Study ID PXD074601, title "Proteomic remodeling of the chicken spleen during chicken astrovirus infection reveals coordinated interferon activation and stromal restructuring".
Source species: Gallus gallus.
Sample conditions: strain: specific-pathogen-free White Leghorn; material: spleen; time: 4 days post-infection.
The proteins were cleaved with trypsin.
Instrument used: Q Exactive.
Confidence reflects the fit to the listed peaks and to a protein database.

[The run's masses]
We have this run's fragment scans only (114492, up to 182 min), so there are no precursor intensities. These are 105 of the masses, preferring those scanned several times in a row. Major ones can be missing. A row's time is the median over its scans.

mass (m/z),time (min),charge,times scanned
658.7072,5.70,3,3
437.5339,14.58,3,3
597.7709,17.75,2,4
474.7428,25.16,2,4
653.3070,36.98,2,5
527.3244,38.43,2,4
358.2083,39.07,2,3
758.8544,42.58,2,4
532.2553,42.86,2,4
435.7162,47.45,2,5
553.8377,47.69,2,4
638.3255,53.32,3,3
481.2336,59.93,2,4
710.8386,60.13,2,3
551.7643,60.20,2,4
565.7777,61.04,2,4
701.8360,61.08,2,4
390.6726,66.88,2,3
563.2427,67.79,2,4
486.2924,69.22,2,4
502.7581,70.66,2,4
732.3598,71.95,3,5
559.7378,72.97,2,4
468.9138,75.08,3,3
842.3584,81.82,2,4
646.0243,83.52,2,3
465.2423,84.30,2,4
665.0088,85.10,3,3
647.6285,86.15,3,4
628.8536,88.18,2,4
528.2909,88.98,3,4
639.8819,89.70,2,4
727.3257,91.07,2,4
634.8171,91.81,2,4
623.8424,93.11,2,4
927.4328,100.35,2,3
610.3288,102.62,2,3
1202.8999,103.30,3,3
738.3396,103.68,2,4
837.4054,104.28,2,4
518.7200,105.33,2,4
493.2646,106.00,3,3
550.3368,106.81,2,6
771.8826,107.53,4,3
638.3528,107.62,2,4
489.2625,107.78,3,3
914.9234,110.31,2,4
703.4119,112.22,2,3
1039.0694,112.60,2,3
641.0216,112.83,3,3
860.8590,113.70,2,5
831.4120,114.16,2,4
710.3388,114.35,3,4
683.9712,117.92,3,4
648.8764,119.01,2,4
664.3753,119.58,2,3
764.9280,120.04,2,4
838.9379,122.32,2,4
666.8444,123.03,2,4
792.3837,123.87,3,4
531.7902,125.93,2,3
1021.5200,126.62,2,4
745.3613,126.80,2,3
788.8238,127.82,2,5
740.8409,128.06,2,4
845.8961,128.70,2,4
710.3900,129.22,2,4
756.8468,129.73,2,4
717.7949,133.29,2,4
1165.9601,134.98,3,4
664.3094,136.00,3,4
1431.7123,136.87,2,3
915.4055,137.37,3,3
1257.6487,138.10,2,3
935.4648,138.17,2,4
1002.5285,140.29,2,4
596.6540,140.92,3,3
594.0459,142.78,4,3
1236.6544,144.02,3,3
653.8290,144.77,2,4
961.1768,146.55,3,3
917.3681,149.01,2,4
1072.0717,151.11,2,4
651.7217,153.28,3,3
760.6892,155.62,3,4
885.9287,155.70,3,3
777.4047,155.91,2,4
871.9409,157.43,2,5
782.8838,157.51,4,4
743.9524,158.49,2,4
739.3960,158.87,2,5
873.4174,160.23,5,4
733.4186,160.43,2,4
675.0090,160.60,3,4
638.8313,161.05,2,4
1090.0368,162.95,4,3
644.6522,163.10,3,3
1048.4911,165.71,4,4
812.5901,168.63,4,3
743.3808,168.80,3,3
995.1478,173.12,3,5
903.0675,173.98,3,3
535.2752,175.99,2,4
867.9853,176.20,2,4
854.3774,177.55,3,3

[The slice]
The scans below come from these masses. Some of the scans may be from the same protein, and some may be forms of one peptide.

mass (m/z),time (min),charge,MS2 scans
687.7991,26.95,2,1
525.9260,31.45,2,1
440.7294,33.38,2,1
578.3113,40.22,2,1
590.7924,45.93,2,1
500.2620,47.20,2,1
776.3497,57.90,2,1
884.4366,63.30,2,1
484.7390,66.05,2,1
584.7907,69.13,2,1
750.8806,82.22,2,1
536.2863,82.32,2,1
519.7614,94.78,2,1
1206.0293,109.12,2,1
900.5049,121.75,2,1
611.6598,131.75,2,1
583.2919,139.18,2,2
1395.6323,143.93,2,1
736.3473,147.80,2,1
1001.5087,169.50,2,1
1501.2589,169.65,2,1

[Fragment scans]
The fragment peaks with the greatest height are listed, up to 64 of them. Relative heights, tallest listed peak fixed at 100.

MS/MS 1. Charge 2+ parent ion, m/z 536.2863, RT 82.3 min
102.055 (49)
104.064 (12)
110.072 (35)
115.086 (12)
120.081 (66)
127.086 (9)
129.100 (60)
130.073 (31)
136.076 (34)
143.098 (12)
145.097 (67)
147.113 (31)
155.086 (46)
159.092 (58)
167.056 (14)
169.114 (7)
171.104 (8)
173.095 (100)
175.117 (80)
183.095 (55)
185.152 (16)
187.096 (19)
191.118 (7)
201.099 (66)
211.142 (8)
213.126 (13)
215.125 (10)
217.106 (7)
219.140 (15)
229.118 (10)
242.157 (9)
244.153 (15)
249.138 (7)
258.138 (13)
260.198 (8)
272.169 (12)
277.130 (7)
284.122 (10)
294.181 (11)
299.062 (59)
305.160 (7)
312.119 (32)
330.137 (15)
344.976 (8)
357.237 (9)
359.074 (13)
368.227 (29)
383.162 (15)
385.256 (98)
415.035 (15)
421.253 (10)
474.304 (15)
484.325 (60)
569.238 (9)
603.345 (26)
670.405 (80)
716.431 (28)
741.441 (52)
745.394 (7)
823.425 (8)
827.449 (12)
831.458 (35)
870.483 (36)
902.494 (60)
Rank 1: EAEAWVPLR picked at isotope +1 [confident]
From: Transporter associated with antigen presentation 2 (TAP2, B5BSL8)
Peak labels: {"a1": 102.055, "imm. W": 159.092, "y1": 175.117, "b3-H2O": 312.119, "y3-NH3": 368.227, "y3": 385.256, "y4": 484.325, "b5-H2O": 569.238, "y5": 670.405, "y6": 741.441, "y7": 870.483}

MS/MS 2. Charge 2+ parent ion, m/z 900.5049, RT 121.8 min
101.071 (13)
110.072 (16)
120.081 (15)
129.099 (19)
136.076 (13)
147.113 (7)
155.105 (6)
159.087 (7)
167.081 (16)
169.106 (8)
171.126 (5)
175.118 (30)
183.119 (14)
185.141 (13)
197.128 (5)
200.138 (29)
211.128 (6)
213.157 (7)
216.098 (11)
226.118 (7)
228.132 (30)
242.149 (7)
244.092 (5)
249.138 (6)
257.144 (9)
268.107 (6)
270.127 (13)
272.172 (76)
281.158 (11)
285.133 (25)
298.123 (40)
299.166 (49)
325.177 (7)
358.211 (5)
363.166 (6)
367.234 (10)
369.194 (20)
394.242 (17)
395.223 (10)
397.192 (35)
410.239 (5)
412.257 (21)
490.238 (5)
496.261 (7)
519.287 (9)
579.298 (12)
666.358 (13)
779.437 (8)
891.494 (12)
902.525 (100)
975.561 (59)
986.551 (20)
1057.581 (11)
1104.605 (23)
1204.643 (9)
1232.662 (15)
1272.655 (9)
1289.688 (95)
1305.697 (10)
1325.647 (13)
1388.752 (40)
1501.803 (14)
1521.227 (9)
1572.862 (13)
Rank 1: QVALVGQEPVLFSGSIR [confident]
From: Transporter associated with antigen presentation 2 (TAP2, B5BSL8)
Peak labels: {"a1": 101.071, "imm. F": 120.081, "y1": 175.118, "int(PV)": 197.128, "a2": 200.138, "int(LV)": 213.157, "b2": 228.132, "b3-H2O": 281.158, "b3": 299.166, "y3-NH3": 358.211, "b4-H2O": 394.242, "b4-NH3": 395.223, "b4": 412.257, "y5": 519.287, "y6": 666.358, "y7": 779.437, "prec-H2O^2+": 891.494, "y9": 975.561, "y10": 1104.605, "y11": 1232.662, "y12-NH3": 1272.655, "y12": 1289.688, "y13": 1388.752, "y15": 1572.862}

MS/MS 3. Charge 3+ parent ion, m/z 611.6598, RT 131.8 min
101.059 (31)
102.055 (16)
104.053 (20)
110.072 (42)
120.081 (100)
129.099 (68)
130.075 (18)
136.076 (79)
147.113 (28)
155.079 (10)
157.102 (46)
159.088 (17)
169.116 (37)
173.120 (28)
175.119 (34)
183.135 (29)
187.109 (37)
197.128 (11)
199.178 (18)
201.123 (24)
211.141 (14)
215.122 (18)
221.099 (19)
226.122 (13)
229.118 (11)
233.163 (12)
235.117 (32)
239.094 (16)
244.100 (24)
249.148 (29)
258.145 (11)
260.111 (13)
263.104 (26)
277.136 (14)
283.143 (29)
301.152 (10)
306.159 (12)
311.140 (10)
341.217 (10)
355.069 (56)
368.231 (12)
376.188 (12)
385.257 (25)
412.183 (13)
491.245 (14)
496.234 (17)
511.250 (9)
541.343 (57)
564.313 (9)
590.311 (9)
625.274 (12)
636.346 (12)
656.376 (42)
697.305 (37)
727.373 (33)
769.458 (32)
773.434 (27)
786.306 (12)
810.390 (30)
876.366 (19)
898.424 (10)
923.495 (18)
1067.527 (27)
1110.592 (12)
Rank 1: FYEPGAGEVLLDGVPLR picked at isotope +1 [fairly confident]
From: Transporter associated with antigen presentation 2 (TAP2, B5BSL8)
Peak labels: {"imm. E": 102.055, "imm. F": 120.081, "imm. Y": 136.076, "y1": 175.119, "a2": 283.143, "b2": 311.140, "y3-NH3": 368.231, "y3": 385.257, "a3": 412.183, "int(PGAGEV)": 511.250, "y5": 541.343, "y6": 656.376, "y7": 769.458}

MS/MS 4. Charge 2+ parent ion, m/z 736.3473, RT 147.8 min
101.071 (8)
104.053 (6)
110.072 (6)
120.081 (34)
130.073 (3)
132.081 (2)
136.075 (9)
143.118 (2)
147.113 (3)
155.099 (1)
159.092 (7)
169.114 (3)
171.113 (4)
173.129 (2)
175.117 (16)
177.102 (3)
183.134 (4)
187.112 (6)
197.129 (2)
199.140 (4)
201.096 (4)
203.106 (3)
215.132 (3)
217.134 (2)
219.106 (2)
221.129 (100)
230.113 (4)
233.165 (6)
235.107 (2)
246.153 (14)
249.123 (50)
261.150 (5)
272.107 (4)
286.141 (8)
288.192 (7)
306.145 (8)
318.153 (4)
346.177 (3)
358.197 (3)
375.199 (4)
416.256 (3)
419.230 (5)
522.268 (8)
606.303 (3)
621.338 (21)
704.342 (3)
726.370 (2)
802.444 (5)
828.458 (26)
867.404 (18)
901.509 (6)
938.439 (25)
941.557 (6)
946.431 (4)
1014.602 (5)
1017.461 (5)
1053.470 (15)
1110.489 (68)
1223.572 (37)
Rank 1: TFLGDAMDVFEAR [confident]
From: Nucleoporin 58 (NUP58, Q5ZKL1)
Peak labels: {"imm. M": 104.053, "imm. F": 120.081, "int(LG-CO)": 143.118, "int(LG)": 171.113, "y1": 175.117, "a2": 221.129, "y2": 246.153, "b2": 249.123, "int(LGD)": 286.141, "y3": 375.199, "b4": 419.230, "y4": 522.268, "y5": 621.338, "y7": 867.404, "y8": 938.439, "y9": 1053.470, "y10": 1110.489, "y11": 1223.572}

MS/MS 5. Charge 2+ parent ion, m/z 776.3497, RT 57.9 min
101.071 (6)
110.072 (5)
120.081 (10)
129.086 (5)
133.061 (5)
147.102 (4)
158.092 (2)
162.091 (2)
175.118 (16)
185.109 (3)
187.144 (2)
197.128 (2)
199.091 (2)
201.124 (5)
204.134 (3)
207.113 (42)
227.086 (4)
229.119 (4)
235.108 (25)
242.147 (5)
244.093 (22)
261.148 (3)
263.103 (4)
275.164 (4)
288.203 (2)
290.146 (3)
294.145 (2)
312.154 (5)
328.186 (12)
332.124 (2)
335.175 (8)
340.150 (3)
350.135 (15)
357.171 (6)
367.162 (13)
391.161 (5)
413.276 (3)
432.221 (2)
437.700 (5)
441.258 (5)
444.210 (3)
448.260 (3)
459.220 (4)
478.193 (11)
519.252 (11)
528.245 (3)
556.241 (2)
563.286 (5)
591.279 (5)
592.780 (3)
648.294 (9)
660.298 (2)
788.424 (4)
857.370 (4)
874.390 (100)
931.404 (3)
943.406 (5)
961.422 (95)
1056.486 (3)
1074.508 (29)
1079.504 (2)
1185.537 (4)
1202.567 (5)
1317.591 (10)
Rank 1: SFDQLSPEESQER [confident]
From: Reticulocalbin 1 (RCN1, E1BXF4)
Peak labels: {"imm. Q": 101.071, "imm. F": 120.081, "y1-NH3": 158.092, "y1": 175.118, "int(LS)": 201.124, "a2": 207.113, "b2": 235.108, "int(DQ)": 244.093, "int(FD)": 263.103, "b3-H2O": 332.124, "b3": 350.135, "int(FDQ)": 391.161, "y3": 432.221, "y7^2+": 437.700, "int(DQLS)": 444.210, "b4": 478.193, "y4": 519.252, "a5": 563.286, "b5": 591.279, "y10-H2O^2+": 592.780, "y5": 648.294, "b6-H2O": 660.298, "y7-NH3": 857.370, "y7": 874.390, "y8-H2O": 943.406, "y8": 961.422, "y9": 1074.508, "y10-NH3": 1185.537, "y10": 1202.567, "y11": 1317.591}

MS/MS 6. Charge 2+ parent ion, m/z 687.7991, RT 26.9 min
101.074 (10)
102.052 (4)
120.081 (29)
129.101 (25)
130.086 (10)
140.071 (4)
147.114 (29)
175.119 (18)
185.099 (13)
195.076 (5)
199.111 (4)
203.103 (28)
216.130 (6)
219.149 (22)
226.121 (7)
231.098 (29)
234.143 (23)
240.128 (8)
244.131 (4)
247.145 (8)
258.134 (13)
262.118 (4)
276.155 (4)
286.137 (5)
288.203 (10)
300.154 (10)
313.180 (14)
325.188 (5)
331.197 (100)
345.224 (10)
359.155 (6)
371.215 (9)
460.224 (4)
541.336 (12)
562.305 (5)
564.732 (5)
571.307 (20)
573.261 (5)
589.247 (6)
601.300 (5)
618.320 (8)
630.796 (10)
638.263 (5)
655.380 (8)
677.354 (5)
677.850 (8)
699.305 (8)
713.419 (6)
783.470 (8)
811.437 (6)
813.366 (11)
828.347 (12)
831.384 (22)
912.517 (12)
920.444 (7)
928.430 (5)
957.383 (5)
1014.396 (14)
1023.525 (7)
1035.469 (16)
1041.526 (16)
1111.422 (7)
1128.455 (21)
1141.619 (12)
Rank 1: VFNGEEEEEHR [confident]
From: Transporter associated with antigen presentation 2 (TAP2, B5BSL8)
Peak labels: {"imm. F": 120.081, "y1": 175.119, "a2": 219.149, "b2": 247.145, "y9^2+": 564.732, "y10^2+": 638.263, "y5": 699.305, "y6": 828.347, "y7": 957.383, "y8": 1014.396, "y9-NH3": 1111.422, "y9": 1128.455}

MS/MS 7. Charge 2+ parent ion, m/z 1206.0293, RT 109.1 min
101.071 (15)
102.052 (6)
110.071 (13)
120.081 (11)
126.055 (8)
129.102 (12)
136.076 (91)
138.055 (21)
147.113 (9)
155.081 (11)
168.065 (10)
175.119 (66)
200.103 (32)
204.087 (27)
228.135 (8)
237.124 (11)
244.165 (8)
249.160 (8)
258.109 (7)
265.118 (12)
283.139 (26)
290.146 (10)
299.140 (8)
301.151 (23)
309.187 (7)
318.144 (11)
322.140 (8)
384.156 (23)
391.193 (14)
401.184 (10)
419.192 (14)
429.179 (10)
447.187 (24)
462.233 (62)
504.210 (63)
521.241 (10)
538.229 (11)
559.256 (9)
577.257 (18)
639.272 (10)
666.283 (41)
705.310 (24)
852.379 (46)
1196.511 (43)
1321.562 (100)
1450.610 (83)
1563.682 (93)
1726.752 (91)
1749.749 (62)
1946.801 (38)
Rank 1: QATYGYYLENPEEFQDATDR picked at isotope +1 [confident]
From: Reticulocalbin 1 (RCN1, E1BXF4)
Peak labels: {"a1": 101.071, "imm. F": 120.081, "imm. Y": 136.076, "y1": 175.119, "b2": 200.103, "int(TY-CO)": 237.124, "int(TY)": 265.118, "b3-H2O": 283.139, "y2": 290.146, "b3": 301.151, "int(TYG)": 322.140, "int(YGY)": 384.156, "y3": 391.193, "b4-NH3": 447.187, "y4": 462.233, "b5-NH3": 504.210, "b5": 521.241, "y5": 577.257, "b6-H2O": 666.283, "y6": 705.310, "y7": 852.379, "prec-H2O^2+": 1196.511, "y11": 1321.562, "y12": 1450.610, "y13": 1563.682, "y14": 1726.752}

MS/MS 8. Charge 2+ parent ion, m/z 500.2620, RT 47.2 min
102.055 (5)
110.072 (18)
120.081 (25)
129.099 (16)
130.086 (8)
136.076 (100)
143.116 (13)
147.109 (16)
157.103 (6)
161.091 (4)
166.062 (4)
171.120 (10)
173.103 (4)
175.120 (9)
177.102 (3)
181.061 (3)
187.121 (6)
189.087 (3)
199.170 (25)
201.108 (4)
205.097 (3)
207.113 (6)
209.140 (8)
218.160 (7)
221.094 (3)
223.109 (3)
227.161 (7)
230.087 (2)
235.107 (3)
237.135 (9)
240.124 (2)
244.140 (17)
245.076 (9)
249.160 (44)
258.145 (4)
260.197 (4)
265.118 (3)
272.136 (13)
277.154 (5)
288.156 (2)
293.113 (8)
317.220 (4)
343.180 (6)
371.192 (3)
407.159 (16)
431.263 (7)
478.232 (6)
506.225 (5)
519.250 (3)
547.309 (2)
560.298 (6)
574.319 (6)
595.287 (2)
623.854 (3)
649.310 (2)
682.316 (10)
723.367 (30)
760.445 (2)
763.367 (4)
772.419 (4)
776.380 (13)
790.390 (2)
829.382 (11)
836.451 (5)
Rank 1: YIYENVAK [confident]
From: Reticulocalbin 1 (RCN1, E1BXF4)
Peak labels: {"imm. E": 102.055, "y1-NH3": 130.086, "imm. Y": 136.076, "a2": 249.160, "b2": 277.154, "y3": 317.220, "int(YEN)": 407.159, "y4": 431.263, "int(YENV)": 506.225, "y5": 560.298, "y6": 723.367, "y7": 836.451}

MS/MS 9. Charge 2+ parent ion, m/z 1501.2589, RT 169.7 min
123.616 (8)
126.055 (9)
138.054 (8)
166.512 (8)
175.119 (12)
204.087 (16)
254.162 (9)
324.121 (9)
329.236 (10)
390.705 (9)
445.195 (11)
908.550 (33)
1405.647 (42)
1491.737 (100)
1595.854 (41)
Rank 1: RPTVLILDEATSALDGDSDAMLQQWVR picked at isotope +1 [tentative]
From: Transporter associated with antigen presentation 2 (TAP2, B5BSL8), if the peptide is right
Peak labels: {"y1": 175.119, "b2": 254.162, "b8": 908.550, "y12": 1405.647, "prec-H2O^2+": 1491.737, "b15": 1595.854}

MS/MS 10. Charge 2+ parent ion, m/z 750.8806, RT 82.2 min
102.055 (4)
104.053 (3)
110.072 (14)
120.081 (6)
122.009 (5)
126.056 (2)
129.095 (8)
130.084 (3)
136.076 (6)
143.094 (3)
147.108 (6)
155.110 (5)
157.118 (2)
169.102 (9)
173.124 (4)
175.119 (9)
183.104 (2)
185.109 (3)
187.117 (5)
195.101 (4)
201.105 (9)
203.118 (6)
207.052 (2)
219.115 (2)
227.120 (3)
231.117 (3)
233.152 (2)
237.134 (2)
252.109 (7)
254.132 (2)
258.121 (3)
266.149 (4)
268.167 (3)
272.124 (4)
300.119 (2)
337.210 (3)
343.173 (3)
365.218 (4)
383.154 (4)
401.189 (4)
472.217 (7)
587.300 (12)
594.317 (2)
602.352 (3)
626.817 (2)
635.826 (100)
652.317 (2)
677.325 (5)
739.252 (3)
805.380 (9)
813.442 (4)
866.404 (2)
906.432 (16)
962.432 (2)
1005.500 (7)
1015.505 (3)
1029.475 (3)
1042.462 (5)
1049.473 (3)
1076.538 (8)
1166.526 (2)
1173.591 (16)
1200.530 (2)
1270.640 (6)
Rank 1: VMPPAVTGAPEFER [confident]
From: Microsomal glutathione S-transferase 2 (MGST2, A0A8V0Y7Y1)
Peak labels: {"imm. E": 102.055, "imm. M": 104.053, "imm. F": 120.081, "y1": 175.119, "b2": 231.117, "int(PPA)": 266.149, "int(PAV)": 268.167, "int(PPAV)": 365.218, "y11^2+": 587.300, "y12-H2O^2+": 626.817, "y12^2+": 635.826, "y5": 677.325, "y7": 805.380, "y8": 906.432, "y9": 1005.500, "y10": 1076.538, "y11": 1173.591, "y12": 1270.640}

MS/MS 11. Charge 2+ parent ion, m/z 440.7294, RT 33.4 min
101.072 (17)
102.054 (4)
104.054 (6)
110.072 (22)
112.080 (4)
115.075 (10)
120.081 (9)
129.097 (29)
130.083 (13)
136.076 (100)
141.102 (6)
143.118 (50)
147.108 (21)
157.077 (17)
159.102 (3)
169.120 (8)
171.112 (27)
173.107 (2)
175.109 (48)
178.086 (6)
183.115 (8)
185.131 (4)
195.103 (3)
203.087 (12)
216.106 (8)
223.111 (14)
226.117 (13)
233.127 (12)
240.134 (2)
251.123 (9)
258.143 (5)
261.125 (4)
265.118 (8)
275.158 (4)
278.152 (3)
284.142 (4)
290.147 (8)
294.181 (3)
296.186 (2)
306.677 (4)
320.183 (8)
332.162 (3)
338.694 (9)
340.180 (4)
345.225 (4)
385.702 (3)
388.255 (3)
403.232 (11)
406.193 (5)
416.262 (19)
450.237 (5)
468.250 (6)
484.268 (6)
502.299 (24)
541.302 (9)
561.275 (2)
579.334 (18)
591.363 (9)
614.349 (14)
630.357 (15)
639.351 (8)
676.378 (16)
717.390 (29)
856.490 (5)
Rank 1: YSQVLDR [confident]
From: Transporter associated with antigen presentation 2 (TAP2, B5BSL8)
Peak labels: {"imm. Q": 101.072, "imm. Y": 136.076, "a2": 223.111, "y2": 290.147, "y5-H2O^2+": 306.677, "y3": 403.232, "y4": 502.299, "y5": 630.357, "y6": 717.390}

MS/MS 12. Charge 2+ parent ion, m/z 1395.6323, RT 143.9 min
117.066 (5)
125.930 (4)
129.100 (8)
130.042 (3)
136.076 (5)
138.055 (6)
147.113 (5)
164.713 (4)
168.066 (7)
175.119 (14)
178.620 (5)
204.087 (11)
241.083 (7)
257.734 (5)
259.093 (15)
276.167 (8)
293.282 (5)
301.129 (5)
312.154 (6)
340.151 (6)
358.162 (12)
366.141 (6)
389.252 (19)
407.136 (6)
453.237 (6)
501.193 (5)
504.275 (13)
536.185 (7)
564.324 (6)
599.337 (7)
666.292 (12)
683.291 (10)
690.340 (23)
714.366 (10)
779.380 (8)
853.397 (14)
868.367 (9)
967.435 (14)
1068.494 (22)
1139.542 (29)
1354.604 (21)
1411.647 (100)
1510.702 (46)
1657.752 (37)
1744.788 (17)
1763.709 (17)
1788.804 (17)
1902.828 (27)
Rank 1: EEVLDNWNMFVGSQATNYGEDLTR picked at isotope +2 [fairly confident]
From: Reticulocalbin 1 (RCN1, E1BXF4)
Peak labels: {"imm. Y": 136.076, "y1": 175.119, "b2-H2O": 241.083, "b2": 259.093, "y2": 276.167, "int(NW)": 301.129, "b3-H2O": 340.151, "b3": 358.162, "y3": 389.252, "b4-H2O": 453.237, "y4": 504.275, "b6-NH3": 683.291, "y6": 690.340, "y7": 853.397, "b7-H2O": 868.367, "y8": 967.435, "y9": 1068.494, "y10": 1139.542, "y12": 1354.604, "y13": 1411.647, "y14": 1510.702, "y15": 1657.752, "y16": 1788.804, "y17": 1902.828}

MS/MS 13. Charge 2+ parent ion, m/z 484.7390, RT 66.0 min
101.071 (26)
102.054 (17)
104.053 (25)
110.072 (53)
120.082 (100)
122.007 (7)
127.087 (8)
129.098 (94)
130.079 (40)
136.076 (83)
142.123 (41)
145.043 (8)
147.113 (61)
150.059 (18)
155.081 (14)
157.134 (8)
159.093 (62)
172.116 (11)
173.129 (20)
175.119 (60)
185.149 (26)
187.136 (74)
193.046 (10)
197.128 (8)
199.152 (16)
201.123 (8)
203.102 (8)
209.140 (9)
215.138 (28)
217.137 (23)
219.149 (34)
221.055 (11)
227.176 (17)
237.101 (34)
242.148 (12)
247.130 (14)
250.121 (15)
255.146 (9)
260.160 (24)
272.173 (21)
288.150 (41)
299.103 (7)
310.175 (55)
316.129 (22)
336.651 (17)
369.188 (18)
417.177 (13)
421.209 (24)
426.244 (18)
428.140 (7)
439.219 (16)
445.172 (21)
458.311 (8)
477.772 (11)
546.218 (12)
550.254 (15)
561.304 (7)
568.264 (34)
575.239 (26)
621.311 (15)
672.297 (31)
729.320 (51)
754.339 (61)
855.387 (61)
Rank 1: ITWEEYK [confident]
From: Reticulocalbin 1 (RCN1, E1BXF4)
Peak labels: {"imm. E": 102.054, "imm. Y": 136.076, "y1": 147.113, "imm. W": 159.093, "b2-H2O": 197.128, "b2": 215.138, "y2": 310.175, "int(TWE)": 417.177, "y3-H2O": 421.209, "y3": 439.219, "int(WEE)": 445.172, "int(TWEE)": 546.218, "y4-H2O": 550.254, "y4": 568.264, "y5": 754.339, "y6": 855.387}

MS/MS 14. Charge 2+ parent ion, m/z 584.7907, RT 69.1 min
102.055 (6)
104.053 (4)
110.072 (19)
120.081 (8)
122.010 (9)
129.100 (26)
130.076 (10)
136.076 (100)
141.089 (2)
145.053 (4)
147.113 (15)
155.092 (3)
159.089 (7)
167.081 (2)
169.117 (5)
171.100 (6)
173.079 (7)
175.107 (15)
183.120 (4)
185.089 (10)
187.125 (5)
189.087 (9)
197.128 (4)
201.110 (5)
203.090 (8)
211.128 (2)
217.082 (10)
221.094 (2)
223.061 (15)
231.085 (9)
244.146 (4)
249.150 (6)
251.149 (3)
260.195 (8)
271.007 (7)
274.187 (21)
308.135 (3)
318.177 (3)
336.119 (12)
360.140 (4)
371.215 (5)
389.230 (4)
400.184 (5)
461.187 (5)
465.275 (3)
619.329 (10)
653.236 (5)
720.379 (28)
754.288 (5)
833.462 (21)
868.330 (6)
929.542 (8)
Rank 1: DGYLTTEELK [confident]
From: Reticulocalbin 1 (RCN1, E1BXF4)
Peak labels: {"imm. E": 102.055, "imm. Y": 136.076, "y1": 147.113, "y2": 260.195, "b3": 336.119, "int(TEE)": 360.140, "int(TTEE)": 461.187, "y5": 619.329, "y6": 720.379, "y7": 833.462}

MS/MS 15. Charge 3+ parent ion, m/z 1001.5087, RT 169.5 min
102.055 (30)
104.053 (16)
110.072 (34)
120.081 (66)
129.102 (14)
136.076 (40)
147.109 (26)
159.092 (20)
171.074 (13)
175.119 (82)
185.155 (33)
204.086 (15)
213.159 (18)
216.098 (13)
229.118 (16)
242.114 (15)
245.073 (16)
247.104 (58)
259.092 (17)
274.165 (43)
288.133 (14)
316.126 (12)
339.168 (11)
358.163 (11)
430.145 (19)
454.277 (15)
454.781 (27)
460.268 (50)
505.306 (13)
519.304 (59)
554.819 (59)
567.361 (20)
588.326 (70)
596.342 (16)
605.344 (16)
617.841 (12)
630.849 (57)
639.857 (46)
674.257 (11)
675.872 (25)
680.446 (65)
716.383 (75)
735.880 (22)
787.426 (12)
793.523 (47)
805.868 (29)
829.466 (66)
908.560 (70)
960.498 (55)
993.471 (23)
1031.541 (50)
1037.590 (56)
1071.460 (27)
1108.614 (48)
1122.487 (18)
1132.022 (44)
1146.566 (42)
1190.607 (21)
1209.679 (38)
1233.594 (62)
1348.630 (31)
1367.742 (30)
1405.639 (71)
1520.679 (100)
Rank 1: RPTVLILDEATSALDGDSDAMLQQWVR picked at isotope +2 [confident]
From: Transporter associated with antigen presentation 2 (TAP2, B5BSL8)
Peak labels: {"imm. E": 102.055, "imm. M": 104.053, "imm. W": 159.092, "y1": 175.119, "int(VL)": 213.159, "int(LD)": 229.118, "int(LDE)": 358.163, "b4": 454.277, "b8^2+": 454.781, "y3": 460.268, "b9^2+": 519.304, "b10^2+": 554.819, "b5": 567.361, "y4": 588.326, "b11-H2O^2+": 596.342, "b11^2+": 605.344, "b12-H2O^2+": 639.857, "b13-NH3^2+": 675.872, "b6": 680.446, "y5": 716.383, "b7": 793.523, "y6": 829.466, "b8": 908.560, "y7": 960.498, "y8": 1031.541, "b9": 1037.590, "y9": 1146.566, "b11": 1209.679, "y10": 1233.594, "y11": 1348.630, "b13": 1367.742, "y12": 1405.639, "y13": 1520.679}

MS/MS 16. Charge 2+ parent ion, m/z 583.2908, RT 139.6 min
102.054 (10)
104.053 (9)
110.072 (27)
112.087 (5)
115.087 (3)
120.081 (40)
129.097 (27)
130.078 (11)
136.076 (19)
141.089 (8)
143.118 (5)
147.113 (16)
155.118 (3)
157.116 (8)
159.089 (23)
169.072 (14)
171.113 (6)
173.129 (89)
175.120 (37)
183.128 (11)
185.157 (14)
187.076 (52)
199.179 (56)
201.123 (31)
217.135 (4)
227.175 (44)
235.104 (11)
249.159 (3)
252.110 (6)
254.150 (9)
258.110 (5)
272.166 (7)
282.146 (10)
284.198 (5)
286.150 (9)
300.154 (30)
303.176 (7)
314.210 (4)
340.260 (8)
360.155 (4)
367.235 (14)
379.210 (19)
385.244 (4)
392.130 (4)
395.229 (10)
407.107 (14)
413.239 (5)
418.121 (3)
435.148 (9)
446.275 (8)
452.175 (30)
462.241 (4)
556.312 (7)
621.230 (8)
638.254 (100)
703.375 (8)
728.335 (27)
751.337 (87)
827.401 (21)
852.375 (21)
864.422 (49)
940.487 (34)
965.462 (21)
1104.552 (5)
Rank 1: SLLC[+45.9877]EQWLK [fairly confident]
From: Vacuolar protein sorting-associated protein 33A (VPS33A, A0A8V0ZXT5)
Peak labels: {"imm. E": 102.054, "y1": 147.113, "imm. W": 159.089, "a2": 173.129, "b2": 201.123, "b3": 314.210, "y3": 446.275, "y5": 703.375, "y6": 852.375, "y7": 965.462}

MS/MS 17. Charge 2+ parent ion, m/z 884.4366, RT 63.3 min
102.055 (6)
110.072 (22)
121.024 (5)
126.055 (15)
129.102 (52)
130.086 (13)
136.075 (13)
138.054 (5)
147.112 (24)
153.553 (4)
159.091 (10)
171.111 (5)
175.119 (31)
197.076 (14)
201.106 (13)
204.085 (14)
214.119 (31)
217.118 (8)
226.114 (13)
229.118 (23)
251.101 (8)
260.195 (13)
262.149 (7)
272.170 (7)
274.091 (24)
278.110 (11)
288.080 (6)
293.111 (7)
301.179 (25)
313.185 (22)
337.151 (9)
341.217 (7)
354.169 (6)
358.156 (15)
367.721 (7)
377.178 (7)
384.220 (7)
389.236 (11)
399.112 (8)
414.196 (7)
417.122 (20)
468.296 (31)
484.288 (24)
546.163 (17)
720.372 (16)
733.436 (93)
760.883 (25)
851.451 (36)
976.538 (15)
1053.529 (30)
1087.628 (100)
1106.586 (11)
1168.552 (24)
Relative to scan 14, this peptide measures about 599.29 Da heavier. Shared peaks include scan 14's y1, y2 and y6.
Rank 1: IDENKDGYLTTEELK [confident]
From: Reticulocalbin 1 (RCN1, E1BXF4)
Peak labels: {"imm. E": 102.055, "y1-H2O": 129.102, "y1-NH3": 130.086, "imm. Y": 136.075, "y1": 147.112, "b2": 229.118, "y2": 260.195, "b3": 358.156, "y3": 389.236, "y6": 720.372, "y9": 1053.529, "y10": 1168.552}

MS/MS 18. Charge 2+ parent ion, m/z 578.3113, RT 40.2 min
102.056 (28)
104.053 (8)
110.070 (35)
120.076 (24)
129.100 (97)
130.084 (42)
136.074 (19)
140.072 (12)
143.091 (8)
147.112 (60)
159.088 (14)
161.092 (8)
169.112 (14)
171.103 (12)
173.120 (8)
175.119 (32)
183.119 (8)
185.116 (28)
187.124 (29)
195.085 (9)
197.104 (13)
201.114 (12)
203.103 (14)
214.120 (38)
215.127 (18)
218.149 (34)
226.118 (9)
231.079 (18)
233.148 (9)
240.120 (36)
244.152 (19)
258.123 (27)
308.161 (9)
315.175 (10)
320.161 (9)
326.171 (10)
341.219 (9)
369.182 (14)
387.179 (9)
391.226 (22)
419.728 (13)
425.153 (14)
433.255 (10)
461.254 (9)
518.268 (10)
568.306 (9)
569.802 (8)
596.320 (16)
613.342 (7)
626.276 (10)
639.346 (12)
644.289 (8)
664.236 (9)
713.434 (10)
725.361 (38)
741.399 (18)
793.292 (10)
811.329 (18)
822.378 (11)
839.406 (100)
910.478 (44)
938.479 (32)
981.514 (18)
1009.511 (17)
Rank 1: RYIYENVAK [confident]
From: Reticulocalbin 1 (RCN1, E1BXF4)
Peak labels: {"imm. E": 102.056, "imm. Y": 136.074, "y1": 147.112, "y2": 218.149, "b3": 433.255, "prec-NH3^2+": 569.802, "b4": 596.320, "b5": 725.361, "b6-NH3": 822.378, "b6": 839.406, "a7": 910.478, "b7": 938.479, "y8-H2O": 981.514, "b8": 1009.511}

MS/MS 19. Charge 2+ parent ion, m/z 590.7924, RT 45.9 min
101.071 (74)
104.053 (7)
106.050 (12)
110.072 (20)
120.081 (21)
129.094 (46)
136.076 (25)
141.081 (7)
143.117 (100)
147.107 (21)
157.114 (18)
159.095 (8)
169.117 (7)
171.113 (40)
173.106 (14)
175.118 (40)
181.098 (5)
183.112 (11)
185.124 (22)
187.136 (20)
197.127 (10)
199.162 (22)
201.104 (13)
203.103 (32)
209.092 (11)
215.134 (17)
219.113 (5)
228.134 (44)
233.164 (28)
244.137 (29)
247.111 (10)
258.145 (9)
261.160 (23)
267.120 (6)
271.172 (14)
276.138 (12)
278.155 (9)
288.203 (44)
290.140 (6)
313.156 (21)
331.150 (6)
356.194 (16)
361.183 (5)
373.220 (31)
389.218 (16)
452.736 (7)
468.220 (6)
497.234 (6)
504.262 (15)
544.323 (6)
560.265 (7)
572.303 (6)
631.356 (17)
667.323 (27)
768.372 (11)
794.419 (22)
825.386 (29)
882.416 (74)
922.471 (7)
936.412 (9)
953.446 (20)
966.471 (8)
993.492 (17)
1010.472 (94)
Rank 1: AVGAGGTYMPTR [confident]
From: Transporter associated with antigen presentation 2 (TAP2, B5BSL8)
Peak labels: {"imm. M": 104.053, "imm. Y": 136.076, "a2": 143.117, "b2": 171.113, "y1": 175.118, "b3": 228.134, "b5": 356.194, "y3": 373.220, "y9-H2O^2+": 468.220, "y4": 504.262, "y5": 667.323, "y6": 768.372, "y7": 825.386, "y8": 882.416, "y9": 953.446, "y10": 1010.472}

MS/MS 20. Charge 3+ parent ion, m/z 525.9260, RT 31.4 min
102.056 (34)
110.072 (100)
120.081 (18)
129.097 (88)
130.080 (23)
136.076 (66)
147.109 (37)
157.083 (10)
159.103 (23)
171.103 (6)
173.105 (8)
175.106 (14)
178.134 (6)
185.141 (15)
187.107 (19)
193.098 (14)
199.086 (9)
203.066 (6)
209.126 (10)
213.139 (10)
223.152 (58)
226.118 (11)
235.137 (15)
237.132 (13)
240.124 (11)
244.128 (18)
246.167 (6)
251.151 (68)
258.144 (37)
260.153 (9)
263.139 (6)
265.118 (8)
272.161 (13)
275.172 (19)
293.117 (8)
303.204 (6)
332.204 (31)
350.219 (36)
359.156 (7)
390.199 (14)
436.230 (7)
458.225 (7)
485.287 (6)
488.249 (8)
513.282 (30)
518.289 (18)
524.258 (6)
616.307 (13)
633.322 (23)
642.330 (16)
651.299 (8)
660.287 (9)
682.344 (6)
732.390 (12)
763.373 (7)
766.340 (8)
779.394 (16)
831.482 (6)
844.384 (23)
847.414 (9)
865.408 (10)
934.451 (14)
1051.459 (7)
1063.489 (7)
Rank 1: HLVYESDVDKDQK [confident]
From: Reticulocalbin 1 (RCN1, E1BXF4)
Peak labels: {"imm. E": 102.056, "imm. H": 110.072, "imm. Y": 136.076, "int(SD)": 203.066, "a2": 223.152, "int(DK)": 244.128, "b2": 251.151, "y2-NH3": 258.144, "int(VY)": 263.139, "y2": 275.172, "b3-H2O": 332.204, "b3": 350.219, "int(DKD)": 359.156, "y3": 390.199, "int(DVDK)": 458.225, "a4": 485.287, "b4": 513.282, "y4": 518.289, "y5": 633.322, "b5": 642.330, "b11^2+": 651.299, "y6": 732.390, "b7": 844.384, "y7": 847.414, "y8": 934.451, "y9": 1063.489}

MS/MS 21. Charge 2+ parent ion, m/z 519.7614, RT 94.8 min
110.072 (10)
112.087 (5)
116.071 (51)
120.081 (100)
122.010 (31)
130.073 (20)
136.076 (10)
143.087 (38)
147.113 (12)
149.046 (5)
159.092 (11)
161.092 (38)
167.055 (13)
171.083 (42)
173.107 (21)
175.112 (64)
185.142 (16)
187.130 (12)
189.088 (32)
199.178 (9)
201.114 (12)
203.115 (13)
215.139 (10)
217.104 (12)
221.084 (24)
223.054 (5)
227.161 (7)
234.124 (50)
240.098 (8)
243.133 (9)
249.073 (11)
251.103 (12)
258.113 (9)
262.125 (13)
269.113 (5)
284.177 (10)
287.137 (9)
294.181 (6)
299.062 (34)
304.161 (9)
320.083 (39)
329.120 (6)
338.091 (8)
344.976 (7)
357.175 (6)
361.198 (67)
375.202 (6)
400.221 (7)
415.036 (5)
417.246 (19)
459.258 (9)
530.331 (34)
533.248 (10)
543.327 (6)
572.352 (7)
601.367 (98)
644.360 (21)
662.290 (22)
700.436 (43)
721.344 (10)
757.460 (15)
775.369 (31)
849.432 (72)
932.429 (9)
Rank 1: STC[+45.9877]VALLER picked at isotope +1 [confident]
From: Transporter associated with antigen presentation 2 (TAP2, B5BSL8)
Peak labels: {"imm. R-NH3": 112.087, "a2": 161.092, "b2": 189.088, "y2-NH3": 287.137, "y2": 304.161, "y3-NH3": 400.221, "y3": 417.246, "y4": 530.331, "y5": 601.367, "y6": 700.436, "y7": 849.432}

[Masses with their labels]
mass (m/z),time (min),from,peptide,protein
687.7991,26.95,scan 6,VFNGEEEEEHR,TAP2
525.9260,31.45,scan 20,HLVYESDVDKDQK,RCN1
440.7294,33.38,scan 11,YSQVLDR,TAP2
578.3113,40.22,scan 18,RYIYENVAK,RCN1
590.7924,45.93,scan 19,AVGAGGTYMPTR,TAP2
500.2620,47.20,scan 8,YIYENVAK,RCN1
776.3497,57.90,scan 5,SFDQLSPEESQER,RCN1
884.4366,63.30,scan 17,IDENKDGYLTTEELK,RCN1
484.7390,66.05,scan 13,ITWEEYK,RCN1
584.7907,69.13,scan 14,DGYLTTEELK,RCN1
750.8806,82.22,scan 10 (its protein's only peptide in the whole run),VMPPAVTGAPEFER,MGST2 (rests on one peptide)
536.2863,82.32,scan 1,EAEAWVPLR picked at isotope +1,TAP2
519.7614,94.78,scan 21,STC[+45.9877]VALLER picked at isotope +1,TAP2
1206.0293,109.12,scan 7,QATYGYYLENPEEFQDATDR picked at isotope +1,RCN1
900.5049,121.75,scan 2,QVALVGQEPVLFSGSIR,TAP2
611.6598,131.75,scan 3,FYEPGAGEVLLDGVPLR picked at isotope +1,TAP2
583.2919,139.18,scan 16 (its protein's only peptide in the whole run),SLLC[+45.9877]EQWLK,VPS33A (rests on one peptide)
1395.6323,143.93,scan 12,EEVLDNWNMFVGSQATNYGEDLTR picked at isotope +2,RCN1
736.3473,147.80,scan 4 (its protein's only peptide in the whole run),TFLGDAMDVFEAR,NUP58 (rests on one peptide)
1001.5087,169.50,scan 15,RPTVLILDEATSALDGDSDAMLQQWVR picked at isotope +2,TAP2
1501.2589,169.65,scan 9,RPTVLILDEATSALDGDSDAMLQQWVR picked at isotope +1 (uncertain),"TAP2, if the peptide is right"

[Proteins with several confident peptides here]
- Scans 1, 2, 3, 6, 11, 15, 19 and 21: 8 peptides of Transporter associated with antigen presentation 2 (TAP2, B5BSL8). These scans cover residues 129-137, 342-359, 450-461, 508-533, 543-559 and 622-648 of its 701 residues. Scan 9 may belong here too.
- Scans 5, 7, 8, 12, 13, 14, 17, 18 and 20: 9 peptides of Reticulocalbin 1 (RCN1, E1BXF4). These scans cover residues 65-77, 85-99, 108-116, 129-155, 281-293 and 297-320 of its 325 residues.